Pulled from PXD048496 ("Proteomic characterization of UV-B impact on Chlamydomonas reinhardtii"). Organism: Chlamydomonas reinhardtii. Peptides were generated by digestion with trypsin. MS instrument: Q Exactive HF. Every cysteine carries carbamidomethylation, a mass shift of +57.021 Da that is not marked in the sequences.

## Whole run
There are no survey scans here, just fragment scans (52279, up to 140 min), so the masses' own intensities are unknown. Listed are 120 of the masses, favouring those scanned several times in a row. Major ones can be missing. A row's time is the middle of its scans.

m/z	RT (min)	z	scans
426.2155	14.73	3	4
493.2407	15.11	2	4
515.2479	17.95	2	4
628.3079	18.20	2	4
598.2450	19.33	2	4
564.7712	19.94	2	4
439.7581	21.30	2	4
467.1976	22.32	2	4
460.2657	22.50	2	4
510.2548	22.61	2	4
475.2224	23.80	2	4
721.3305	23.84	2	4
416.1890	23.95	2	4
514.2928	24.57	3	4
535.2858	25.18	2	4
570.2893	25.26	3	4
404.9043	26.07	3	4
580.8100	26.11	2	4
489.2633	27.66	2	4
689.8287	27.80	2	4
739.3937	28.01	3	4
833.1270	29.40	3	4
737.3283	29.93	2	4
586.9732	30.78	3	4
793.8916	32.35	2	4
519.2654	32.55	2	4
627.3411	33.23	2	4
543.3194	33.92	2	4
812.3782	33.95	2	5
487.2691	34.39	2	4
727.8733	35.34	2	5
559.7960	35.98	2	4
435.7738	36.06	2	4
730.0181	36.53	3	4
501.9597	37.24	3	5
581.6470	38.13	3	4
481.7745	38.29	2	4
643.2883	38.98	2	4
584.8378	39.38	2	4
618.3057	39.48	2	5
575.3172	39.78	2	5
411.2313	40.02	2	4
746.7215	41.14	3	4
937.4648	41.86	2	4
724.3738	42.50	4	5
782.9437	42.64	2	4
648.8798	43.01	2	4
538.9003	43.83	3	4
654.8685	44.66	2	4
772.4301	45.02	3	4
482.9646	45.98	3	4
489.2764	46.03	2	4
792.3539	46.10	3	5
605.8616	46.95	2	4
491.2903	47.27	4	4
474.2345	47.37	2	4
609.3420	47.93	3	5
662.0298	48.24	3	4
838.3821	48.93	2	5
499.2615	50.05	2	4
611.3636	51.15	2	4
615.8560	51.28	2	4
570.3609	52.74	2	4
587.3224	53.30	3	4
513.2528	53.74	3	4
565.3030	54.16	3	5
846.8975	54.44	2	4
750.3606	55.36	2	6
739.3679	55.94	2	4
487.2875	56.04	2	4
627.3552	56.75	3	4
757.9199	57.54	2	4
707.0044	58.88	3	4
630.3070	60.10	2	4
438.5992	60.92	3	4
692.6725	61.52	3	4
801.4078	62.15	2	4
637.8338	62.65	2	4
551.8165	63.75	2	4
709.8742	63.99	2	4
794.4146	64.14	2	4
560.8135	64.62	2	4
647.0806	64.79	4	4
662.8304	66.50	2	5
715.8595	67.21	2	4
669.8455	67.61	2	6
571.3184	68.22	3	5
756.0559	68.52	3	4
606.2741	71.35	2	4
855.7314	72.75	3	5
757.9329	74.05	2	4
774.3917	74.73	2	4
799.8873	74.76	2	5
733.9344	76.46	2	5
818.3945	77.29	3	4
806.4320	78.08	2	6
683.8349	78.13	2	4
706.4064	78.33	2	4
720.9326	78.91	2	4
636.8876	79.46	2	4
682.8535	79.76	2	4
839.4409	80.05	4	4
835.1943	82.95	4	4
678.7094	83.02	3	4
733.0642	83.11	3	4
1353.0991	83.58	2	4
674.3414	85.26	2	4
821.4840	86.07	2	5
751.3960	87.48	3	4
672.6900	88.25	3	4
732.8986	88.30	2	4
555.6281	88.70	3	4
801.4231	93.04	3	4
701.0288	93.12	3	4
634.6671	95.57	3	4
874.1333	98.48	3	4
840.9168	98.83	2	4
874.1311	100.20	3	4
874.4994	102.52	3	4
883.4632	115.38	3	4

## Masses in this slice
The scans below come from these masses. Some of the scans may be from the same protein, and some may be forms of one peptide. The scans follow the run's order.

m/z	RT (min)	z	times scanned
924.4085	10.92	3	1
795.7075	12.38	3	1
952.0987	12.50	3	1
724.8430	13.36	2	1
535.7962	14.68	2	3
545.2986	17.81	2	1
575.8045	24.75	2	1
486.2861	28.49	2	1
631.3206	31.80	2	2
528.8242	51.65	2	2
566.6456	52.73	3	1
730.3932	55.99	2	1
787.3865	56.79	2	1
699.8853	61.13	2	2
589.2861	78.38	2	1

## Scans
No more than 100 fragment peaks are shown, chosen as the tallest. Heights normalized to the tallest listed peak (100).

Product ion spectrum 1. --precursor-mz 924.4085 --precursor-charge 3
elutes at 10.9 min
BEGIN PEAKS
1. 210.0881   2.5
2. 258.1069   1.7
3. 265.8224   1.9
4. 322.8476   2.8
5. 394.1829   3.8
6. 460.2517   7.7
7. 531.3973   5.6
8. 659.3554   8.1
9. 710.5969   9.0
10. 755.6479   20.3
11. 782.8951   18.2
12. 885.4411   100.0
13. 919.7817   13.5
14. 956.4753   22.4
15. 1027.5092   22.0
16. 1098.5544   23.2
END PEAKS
Proposed peptide: GHGAAASSDDGSSAGSTGEAAAAPEAQGAQGK 0.60
Source protein: Uncharacterized protein (CHLRE_12g510550v5, A0A2K3D2L5), if the peptide is right
Ions assigned:
| m/z | ion |
|---|---|
| 258.1069 | int GEA |
| 394.1829 | b5 |
| 460.2517 | y5 |
| 885.4411 | y9 |
| 956.4753 | y10 |
| 1027.5092 | y11 |
| 1098.5544 | y12 |

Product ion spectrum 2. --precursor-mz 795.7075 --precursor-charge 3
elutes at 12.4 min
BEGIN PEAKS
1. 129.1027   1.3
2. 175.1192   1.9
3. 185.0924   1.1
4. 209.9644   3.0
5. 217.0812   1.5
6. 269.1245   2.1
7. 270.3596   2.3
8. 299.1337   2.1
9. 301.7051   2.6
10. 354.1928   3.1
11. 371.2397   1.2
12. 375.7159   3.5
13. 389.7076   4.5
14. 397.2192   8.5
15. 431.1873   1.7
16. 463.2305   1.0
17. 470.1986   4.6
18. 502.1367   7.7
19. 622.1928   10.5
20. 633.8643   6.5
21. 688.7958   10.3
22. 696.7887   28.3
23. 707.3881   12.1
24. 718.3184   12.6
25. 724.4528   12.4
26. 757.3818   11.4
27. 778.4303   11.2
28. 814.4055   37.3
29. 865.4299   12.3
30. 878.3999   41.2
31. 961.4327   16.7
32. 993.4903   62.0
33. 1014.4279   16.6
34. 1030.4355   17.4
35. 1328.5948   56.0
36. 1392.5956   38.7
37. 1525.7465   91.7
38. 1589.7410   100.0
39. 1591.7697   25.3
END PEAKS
Proposed peptide: GPGGKPAAAASQPSNTDGPSLDM[+15.9949]SR 0.90
Source protein: Peptidase S54 rhomboid domain-containing protein (CHLRE_11g467648v5, A8JA16)
Ions assigned:
| m/z | ion |
|---|---|
| 175.1192 | y1 |
| 269.1245 | b4 |
| 354.1928 | b9^2+ |
| 389.7076 | b10^2+ |
| 397.2192 | b5 |
| 431.1873 | y8-NH3^2+ |
| 707.3881 | b9 |
| 757.3818 | y7-CH4SO |
| 778.4303 | b10 |
| 814.4055 | y8-CH4SO |
| 878.3999 | y8 |
| 1392.5956 | y13 |

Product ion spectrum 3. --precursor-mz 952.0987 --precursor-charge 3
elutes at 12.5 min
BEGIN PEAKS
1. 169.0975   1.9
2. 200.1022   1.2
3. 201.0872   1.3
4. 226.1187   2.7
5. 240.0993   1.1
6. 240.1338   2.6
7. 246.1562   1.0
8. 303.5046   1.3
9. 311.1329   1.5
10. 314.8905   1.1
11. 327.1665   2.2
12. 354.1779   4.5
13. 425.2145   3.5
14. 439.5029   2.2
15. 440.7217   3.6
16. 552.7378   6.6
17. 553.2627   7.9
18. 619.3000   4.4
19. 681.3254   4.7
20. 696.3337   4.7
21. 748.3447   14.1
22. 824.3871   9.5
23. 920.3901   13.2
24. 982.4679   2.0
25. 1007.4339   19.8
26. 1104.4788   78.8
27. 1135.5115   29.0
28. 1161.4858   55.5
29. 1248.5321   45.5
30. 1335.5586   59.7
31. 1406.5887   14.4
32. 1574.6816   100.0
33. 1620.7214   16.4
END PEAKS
Proposed peptide: none found

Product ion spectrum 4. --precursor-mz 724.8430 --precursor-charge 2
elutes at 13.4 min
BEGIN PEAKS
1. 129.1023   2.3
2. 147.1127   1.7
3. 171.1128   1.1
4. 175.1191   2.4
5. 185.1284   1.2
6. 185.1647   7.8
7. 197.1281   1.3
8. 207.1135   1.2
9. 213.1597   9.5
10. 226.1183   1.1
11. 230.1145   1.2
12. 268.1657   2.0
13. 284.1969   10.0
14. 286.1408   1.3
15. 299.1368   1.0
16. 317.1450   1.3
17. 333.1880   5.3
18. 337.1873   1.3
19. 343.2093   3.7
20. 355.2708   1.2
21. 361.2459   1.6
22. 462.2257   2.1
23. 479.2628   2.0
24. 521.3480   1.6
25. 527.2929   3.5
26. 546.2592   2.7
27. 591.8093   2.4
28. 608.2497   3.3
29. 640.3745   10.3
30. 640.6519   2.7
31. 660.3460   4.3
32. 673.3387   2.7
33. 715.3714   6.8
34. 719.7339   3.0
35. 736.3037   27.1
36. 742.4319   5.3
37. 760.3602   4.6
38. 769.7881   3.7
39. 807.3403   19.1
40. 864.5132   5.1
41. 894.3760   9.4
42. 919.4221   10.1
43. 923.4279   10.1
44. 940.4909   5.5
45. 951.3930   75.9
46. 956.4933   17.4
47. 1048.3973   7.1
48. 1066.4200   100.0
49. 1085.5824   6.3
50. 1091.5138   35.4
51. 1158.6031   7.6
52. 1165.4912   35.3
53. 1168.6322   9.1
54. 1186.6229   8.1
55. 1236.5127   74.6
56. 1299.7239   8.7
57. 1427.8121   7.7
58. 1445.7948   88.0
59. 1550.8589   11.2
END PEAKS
Proposed peptide: VIAVDGSAGACDSAR 0.99
Source protein: Methyltransferase domain-containing protein (CHLRE_01g051000v5, A8HNF0)
Ions assigned:
| m/z | ion |
|---|---|
| 171.1128 | int AV |
| 175.1191 | y1 |
| 185.1284 | int IA |
| 185.1647 | a2 |
| 213.1597 | b2 |
| 284.1969 | b3 |
| 286.1408 | int AVD |
| 333.1880 | y3 |
| 608.2497 | y5 |
| 736.3037 | y7 |
| 807.3403 | y8 |
| 894.3760 | y9 |
| 951.3930 | y10 |
| 1066.4200 | y11 |
| 1165.4912 | y12 |

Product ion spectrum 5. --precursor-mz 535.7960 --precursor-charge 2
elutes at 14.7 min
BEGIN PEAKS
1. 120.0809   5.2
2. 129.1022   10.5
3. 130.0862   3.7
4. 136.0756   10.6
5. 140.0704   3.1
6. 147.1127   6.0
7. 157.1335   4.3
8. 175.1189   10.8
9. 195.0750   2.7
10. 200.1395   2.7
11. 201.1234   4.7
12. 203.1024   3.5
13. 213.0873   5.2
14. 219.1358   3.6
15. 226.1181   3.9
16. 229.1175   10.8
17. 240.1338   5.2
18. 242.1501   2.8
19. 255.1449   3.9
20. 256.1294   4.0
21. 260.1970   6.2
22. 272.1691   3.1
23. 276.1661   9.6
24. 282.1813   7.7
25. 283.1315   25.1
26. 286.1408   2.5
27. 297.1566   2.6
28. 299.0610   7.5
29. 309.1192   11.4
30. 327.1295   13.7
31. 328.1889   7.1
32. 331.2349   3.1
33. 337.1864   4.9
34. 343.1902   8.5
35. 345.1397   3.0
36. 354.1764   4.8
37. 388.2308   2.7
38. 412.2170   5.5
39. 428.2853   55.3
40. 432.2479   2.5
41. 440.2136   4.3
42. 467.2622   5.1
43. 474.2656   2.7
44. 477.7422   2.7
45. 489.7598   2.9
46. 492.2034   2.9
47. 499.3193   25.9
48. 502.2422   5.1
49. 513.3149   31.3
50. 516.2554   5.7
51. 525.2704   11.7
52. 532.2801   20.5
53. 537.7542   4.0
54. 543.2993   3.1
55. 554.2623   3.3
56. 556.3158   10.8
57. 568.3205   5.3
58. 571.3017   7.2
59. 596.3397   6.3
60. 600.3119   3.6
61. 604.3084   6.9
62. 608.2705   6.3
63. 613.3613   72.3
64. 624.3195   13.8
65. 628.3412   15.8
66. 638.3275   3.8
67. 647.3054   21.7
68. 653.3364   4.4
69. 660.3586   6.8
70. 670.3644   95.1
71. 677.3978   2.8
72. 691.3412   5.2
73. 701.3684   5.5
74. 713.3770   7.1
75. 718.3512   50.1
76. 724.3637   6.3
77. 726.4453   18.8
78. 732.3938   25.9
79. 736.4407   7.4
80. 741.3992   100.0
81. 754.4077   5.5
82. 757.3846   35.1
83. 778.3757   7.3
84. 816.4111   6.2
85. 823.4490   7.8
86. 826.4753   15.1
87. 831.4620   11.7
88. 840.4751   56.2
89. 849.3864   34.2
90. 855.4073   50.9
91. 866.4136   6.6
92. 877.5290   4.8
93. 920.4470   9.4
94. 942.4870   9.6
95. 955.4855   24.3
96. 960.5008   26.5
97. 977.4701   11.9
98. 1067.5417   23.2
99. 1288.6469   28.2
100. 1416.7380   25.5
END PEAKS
Proposed peptide: ETNLNAPAIK 0.99
Source protein: 30S ribosomal protein S16, chloroplastic (CHLRE_12g494450v5, A8JDN8)
Ions assigned:
| m/z | ion |
|---|---|
| 129.1022 | y1-H2O |
| 130.0862 | y1-NH3 |
| 147.1127 | y1 |
| 203.1024 | a2 |
| 213.0873 | b2-H2O |
| 260.1970 | y2 |
| 327.1295 | b3-H2O |
| 331.2349 | y3 |
| 345.1397 | b3 |
| 428.2853 | y4 |
| 440.2136 | b4-H2O |
| 499.3193 | y5 |
| 554.2623 | b5-H2O |
| 596.3397 | y6-NH3 |
| 613.3613 | y6 |
| 726.4453 | y7 |

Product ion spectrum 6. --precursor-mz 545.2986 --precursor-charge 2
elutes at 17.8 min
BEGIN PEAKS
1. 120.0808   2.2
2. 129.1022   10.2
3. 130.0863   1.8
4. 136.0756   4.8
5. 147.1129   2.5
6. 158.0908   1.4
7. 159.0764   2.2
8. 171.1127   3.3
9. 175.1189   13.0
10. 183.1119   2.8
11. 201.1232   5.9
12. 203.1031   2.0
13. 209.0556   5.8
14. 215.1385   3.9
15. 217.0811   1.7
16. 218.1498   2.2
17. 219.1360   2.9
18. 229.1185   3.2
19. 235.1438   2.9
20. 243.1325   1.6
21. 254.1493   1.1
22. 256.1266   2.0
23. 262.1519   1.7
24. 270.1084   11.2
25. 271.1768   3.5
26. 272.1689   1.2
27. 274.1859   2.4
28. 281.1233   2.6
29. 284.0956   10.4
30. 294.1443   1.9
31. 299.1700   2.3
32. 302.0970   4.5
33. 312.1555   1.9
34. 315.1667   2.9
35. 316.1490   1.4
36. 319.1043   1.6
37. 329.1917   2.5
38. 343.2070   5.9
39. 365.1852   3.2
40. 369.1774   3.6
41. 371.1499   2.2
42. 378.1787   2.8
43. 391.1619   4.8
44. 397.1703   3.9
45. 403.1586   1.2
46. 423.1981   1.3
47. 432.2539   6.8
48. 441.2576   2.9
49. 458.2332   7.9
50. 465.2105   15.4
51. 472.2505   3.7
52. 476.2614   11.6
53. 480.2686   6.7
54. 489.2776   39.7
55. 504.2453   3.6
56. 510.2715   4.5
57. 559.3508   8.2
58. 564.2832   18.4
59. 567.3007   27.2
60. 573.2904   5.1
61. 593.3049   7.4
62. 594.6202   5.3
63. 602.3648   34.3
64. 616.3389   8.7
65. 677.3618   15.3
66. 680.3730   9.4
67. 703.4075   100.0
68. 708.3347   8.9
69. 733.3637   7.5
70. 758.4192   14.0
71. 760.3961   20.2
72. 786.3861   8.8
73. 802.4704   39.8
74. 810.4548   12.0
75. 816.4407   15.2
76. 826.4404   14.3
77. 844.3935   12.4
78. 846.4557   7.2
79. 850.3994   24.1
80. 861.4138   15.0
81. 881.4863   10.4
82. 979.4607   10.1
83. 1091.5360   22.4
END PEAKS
Proposed peptide: ASEVTLGGSIR 0.99
Source protein: Uncharacterized protein (CHLRE_04g217933v5, A0A2K3DTG8)
Ions assigned:
| m/z | ion |
|---|---|
| 158.0908 | y1-NH3 |
| 159.0764 | b2 |
| 175.1189 | y1 |
| 270.1084 | b3-H2O |
| 271.1768 | y2-NH3 |
| 315.1667 | int LGGS |
| 316.1490 | int SEV |
| 343.2070 | y7-H2O^2+ |
| 369.1774 | b4-H2O |
| 432.2539 | y4 |
| 472.2505 | y5-NH3 |
| 489.2776 | y5 |
| 602.3648 | y6 |
| 703.4075 | y7 |
| 802.4704 | y8 |

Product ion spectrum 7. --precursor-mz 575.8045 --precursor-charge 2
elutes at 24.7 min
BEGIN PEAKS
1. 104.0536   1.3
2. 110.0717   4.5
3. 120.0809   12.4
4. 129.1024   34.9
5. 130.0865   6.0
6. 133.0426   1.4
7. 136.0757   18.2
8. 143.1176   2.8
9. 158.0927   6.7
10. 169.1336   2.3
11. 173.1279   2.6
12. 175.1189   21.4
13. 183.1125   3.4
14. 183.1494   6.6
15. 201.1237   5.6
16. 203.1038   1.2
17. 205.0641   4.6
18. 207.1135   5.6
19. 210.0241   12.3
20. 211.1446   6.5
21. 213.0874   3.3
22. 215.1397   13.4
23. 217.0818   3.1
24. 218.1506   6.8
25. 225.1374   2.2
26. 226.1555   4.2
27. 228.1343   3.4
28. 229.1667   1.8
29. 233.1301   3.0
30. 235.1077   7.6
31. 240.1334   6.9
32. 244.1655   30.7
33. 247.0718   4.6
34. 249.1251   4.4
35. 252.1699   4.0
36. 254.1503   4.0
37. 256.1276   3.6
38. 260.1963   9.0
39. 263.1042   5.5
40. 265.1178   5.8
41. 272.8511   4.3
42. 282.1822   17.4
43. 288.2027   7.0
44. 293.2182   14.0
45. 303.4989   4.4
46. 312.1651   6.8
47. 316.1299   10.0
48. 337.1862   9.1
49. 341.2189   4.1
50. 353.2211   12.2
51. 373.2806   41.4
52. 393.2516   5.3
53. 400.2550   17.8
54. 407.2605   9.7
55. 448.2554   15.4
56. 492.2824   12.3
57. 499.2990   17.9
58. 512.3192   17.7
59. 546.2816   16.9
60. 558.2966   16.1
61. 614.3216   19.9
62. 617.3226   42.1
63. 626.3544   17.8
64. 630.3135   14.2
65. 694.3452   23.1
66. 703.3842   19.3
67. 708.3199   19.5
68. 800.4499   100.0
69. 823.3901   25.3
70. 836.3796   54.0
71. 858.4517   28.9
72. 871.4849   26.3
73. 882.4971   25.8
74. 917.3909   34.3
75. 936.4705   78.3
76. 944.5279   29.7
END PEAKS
Proposed peptide: TIIESDTFPK 0.98
Source protein: Iron-sulfur cluster assembly protein (CHLRE_15g643600v5, A0A2K3CWZ1)
Ions assigned:
| m/z | ion |
|---|---|
| 120.0809 | imm. F |
| 129.1024 | y1-H2O |
| 130.0865 | y1-NH3 |
| 215.1397 | b2 |
| 226.1555 | y2-H2O |
| 244.1655 | y2 |
| 492.2824 | y4 |
| 694.3452 | y6 |
| 823.3901 | y7 |
| 936.4705 | y8 |

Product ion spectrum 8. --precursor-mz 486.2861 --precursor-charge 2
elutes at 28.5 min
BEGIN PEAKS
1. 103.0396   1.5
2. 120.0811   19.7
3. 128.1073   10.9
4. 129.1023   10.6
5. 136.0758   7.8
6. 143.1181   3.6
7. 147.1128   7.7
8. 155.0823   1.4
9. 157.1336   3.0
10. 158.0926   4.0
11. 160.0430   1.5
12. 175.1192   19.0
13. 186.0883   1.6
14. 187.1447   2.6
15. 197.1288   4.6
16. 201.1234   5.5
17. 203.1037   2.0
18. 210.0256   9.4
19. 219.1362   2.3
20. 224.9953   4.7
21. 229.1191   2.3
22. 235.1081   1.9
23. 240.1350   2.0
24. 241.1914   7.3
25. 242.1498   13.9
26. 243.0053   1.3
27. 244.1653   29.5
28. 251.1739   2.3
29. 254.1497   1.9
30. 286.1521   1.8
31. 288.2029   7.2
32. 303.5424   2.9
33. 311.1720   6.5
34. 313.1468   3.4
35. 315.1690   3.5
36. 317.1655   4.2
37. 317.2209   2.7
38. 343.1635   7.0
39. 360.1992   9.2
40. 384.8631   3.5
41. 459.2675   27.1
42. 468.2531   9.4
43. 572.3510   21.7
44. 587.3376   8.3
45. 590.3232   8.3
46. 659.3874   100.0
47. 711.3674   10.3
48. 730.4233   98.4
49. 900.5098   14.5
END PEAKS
Proposed peptide: AGLASLVGQR 0.99
Source protein: Uncharacterized protein (CHLRE_04g217933v5, A0A2K3DTG8)
Ions assigned:
| m/z | ion |
|---|---|
| 158.0926 | y1-NH3 |
| 175.1192 | y1 |
| 186.0883 | int GQ |
| 201.1234 | int SL |
| 242.1498 | b3 |
| 286.1521 | y2-NH3 |
| 360.1992 | y3 |
| 459.2675 | y4 |
| 572.3510 | y5 |
| 659.3874 | y6 |
| 730.4233 | y7 |

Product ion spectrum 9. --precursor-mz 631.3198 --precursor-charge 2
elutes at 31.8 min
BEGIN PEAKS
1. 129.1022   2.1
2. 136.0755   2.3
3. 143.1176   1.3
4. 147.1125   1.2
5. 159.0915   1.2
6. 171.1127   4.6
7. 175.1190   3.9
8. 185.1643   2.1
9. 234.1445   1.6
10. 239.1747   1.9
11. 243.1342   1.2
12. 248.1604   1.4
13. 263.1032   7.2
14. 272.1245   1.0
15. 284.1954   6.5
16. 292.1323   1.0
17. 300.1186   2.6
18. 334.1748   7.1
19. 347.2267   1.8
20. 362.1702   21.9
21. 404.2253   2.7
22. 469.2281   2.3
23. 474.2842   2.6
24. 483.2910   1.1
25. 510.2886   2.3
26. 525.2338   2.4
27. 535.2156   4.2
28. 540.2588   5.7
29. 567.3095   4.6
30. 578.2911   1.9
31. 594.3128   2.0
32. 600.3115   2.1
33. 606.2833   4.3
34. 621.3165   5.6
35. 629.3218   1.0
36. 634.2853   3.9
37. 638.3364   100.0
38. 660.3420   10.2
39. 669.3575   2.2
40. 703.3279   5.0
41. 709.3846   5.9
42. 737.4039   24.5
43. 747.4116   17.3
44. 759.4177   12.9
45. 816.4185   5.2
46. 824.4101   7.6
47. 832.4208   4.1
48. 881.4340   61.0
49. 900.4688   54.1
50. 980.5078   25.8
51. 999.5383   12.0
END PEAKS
Proposed peptide: [+27.9949]-YAVYVPHTAGR 0.85
Source protein: Small ribosomal subunit protein uS7 domain-containing protein (CHLRE_06g290950v5, A0A2K3DQA6)
Ions assigned:
| m/z | ion |
|---|---|
| 136.0755 | imm. Y |
| 143.1176 | int AV-CO |
| 171.1127 | int AV |
| 175.1190 | y1 |
| 263.1032 | b2 |
| 334.1748 | a3 |
| 362.1702 | b3 |
| 404.2253 | y4 |
| 525.2338 | b4 |
| 621.3165 | y6-NH3 |
| 638.3364 | y6 |
| 737.4039 | y7 |
| 900.4688 | y8 |
| 999.5383 | y9 |

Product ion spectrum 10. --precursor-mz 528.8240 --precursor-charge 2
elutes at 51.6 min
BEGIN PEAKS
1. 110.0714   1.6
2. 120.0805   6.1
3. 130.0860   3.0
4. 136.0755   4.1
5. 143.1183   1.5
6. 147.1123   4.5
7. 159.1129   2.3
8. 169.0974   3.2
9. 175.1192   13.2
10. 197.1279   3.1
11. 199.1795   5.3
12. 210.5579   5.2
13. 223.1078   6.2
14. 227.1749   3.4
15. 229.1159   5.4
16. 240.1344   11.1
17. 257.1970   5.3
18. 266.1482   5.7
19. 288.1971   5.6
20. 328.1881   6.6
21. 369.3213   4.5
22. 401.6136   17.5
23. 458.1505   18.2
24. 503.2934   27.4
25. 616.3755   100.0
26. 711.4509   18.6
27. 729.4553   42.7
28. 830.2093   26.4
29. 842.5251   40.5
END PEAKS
Proposed peptide: VDLLLSQIR 0.75
Source protein: 26S proteasome regulatory subunit RPN7 (CHLRE_13g581450v5, A0A2K3D0E5), if the peptide is right
Ions assigned:
| m/z | ion |
|---|---|
| 175.1192 | y1 |
| 199.1795 | int LL-CO |
| 227.1749 | int LL |
| 229.1159 | int DL |
| 328.1881 | b3 |
| 503.2934 | y4 |
| 616.3755 | y5 |
| 711.4509 | y6-H2O |
| 729.4553 | y6 |

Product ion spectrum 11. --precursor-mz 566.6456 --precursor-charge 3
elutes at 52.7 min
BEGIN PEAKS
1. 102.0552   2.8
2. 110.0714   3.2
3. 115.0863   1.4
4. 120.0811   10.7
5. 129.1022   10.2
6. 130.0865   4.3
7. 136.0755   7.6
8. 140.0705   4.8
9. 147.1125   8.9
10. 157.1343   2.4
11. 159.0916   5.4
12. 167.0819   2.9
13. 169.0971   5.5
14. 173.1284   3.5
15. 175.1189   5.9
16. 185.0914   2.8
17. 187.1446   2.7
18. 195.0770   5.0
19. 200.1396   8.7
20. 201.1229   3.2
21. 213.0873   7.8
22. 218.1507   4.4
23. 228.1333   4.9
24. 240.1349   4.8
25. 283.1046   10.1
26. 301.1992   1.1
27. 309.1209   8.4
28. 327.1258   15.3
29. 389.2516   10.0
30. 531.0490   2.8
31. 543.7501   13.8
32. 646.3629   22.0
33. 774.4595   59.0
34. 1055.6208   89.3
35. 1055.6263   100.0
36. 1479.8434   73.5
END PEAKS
Proposed peptide: ETNLNAPAIKEWLAK 0.90
Source protein: 30S ribosomal protein S16, chloroplastic (CHLRE_12g494450v5, A8JDN8)
Ions assigned:
| m/z | ion |
|---|---|
| 102.0552 | a1 |
| 129.1022 | y1-H2O |
| 130.0865 | y1-NH3 |
| 147.1125 | y1 |
| 159.0916 | imm. W |
| 169.0971 | int AP |
| 200.1396 | y2-H2O |
| 201.1229 | y2-NH3 |
| 213.0873 | b2-H2O |
| 218.1507 | y2 |
| 228.1333 | int NL |
| 240.1349 | int APA |
| 327.1258 | b3-H2O |
| 646.3629 | y5 |
| 774.4595 | y6 |
| 1055.6263 | y9 |

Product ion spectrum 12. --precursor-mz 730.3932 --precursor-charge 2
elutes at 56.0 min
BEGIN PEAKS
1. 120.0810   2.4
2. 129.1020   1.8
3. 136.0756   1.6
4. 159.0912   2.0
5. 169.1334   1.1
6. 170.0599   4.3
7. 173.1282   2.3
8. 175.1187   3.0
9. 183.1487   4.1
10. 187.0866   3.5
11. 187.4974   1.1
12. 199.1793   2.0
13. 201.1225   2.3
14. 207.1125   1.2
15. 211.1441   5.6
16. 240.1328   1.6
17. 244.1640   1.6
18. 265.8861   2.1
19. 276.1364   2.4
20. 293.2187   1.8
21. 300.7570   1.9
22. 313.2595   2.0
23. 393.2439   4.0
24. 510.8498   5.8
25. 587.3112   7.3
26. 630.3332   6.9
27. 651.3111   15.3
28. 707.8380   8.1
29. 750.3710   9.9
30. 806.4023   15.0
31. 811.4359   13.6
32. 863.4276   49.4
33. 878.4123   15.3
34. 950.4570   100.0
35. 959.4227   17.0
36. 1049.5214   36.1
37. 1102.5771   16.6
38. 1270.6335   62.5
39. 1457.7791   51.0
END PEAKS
Proposed peptide: SLPLVSGPEELYR 0.99
Source protein: Uncharacterized protein (CHLRE_12g510550v5, A0A2K3D2L5)
Ions assigned:
| m/z | ion |
|---|---|
| 136.0756 | imm. Y |
| 173.1282 | a2 |
| 175.1187 | y1 |
| 183.1487 | int LP-CO |
| 201.1225 | b2 |
| 211.1441 | int LP |
| 393.2439 | b4-H2O |
| 630.3332 | y11^2+ |
| 806.4023 | y6 |
| 863.4276 | y7 |
| 950.4570 | y8 |
| 1049.5214 | y9 |

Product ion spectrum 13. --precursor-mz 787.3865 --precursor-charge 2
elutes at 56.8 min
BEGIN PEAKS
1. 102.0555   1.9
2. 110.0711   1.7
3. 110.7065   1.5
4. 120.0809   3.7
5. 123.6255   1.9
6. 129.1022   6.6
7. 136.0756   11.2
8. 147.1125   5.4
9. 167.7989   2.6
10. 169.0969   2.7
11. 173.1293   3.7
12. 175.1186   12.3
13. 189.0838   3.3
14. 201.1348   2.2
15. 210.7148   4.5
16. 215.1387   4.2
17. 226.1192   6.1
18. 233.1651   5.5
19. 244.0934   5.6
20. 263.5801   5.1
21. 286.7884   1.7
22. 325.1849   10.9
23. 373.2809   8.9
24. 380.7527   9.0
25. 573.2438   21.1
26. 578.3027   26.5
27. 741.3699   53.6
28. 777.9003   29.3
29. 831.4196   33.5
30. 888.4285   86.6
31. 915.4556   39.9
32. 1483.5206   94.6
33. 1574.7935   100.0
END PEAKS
Proposed peptide: ISEDQLFYFQQR 0.90
Source protein: Iron-sulfur cluster assembly protein (CHLRE_15g643600v5, A0A2K3CWZ1)
Ions assigned:
| m/z | ion |
|---|---|
| 102.0555 | imm. E |
| 120.0809 | imm. F |
| 136.0756 | imm. Y |
| 173.1293 | a2 |
| 175.1186 | y1 |
| 573.2438 | b5 |
| 578.3027 | y4 |
| 741.3699 | y5 |
| 888.4285 | y6 |

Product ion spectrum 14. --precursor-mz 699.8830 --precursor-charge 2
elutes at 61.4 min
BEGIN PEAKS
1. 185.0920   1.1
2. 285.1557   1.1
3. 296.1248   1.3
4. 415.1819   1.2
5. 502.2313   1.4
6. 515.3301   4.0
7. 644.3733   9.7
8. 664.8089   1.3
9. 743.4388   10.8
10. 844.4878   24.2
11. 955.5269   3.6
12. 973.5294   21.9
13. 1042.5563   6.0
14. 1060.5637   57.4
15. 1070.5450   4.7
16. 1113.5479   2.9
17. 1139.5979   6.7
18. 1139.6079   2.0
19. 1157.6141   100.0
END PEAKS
Proposed peptide: GALPSETVENLLR 0.99
Source protein: 30S ribosomal protein S16, chloroplastic (CHLRE_12g494450v5, A8JDN8)
Ions assigned:
| m/z | ion |
|---|---|
| 185.0920 | int PS |
| 415.1819 | int PSET |
| 515.3301 | y4 |
| 644.3733 | y5 |
| 743.4388 | y6 |
| 844.4878 | y7 |
| 955.5269 | y8-H2O |
| 973.5294 | y8 |
| 1042.5563 | y9-H2O |
| 1060.5637 | y9 |
| 1139.6079 | y10-H2O |
| 1157.6141 | y10 |

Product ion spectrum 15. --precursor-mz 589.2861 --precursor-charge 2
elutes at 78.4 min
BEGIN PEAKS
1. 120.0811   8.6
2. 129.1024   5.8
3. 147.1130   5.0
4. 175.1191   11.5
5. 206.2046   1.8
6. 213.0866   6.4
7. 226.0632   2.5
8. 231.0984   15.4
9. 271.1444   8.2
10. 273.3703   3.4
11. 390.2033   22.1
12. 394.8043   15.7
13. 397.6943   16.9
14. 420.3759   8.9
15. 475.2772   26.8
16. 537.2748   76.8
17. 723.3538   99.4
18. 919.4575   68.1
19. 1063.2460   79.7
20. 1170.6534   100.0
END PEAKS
Proposed peptide: [-17.0265]-QLTEWFQSR 0.80
Source protein: Elongation factor Tu, chloroplastic (CHLRE_17g737250v5, A8JCA8), if the peptide is right
Ions assigned:
| m/z | ion |
|---|---|
| 120.0811 | imm. F |
| 175.1191 | y1 |
| 390.2033 | y3 |
| 537.2748 | y4 |
| 723.3538 | y5 |

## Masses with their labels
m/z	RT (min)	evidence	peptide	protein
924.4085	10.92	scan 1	GHGAAASSDDGSSAGSTGEAAAAPEAQGAQGK (uncertain)	Uncharacterized protein (A0A2K3D2L5), if the peptide is right
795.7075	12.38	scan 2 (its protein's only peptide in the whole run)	GPGGKPAAAASQPSNTDGPSLDM[+15.9949]SR	Peptidase S54 rhomboid domain-containing protein (A8JA16) (rests on one peptide)
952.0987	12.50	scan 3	unlabelled	-
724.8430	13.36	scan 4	VIAVDGSAGACDSAR	Methyltransferase domain-containing protein (A8HNF0)
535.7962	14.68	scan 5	ETNLNAPAIK	30S ribosomal protein S16, chloroplastic (A8JDN8)
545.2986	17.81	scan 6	ASEVTLGGSIR	Uncharacterized protein (A0A2K3DTG8)
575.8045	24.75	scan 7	TIIESDTFPK	Iron-sulfur cluster assembly protein (A0A2K3CWZ1)
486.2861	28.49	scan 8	AGLASLVGQR	Uncharacterized protein (A0A2K3DTG8)
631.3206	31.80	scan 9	[+27.9949]-YAVYVPHTAGR	Small ribosomal subunit protein uS7 domain-containing protein (A0A2K3DQA6)
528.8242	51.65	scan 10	VDLLLSQIR (uncertain)	26S proteasome regulatory subunit RPN7 (A0A2K3D0E5), if the peptide is right
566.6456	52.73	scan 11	ETNLNAPAIKEWLAK	30S ribosomal protein S16, chloroplastic (A8JDN8)
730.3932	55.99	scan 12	SLPLVSGPEELYR	Uncharacterized protein (A0A2K3D2L5)
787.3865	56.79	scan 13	ISEDQLFYFQQR	Iron-sulfur cluster assembly protein (A0A2K3CWZ1)
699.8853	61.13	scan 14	GALPSETVENLLR	30S ribosomal protein S16, chloroplastic (A8JDN8)
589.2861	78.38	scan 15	[-17.0265]-QLTEWFQSR (uncertain)	Elongation factor Tu, chloroplastic (A8JCA8), if the peptide is right

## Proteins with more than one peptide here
- Scans 5, 11 and 14: 3 peptides of 30S ribosomal protein S16, chloroplastic (CHLRE_12g494450v5, A8JDN8). These scans cover residues 80-107 of its 128 residues.
- Scans 6 and 8: 2 peptides of Uncharacterized protein (CHLRE_04g217933v5, A0A2K3DTG8). These scans cover residues 243-252 and 288-298 of its 357 residues.
- Scans 7 and 13: 2 peptides of Iron-sulfur cluster assembly protein (CHLRE_15g643600v5, A0A2K3CWZ1). These scans cover residues 71-80 and 475-486 of its 530 residues.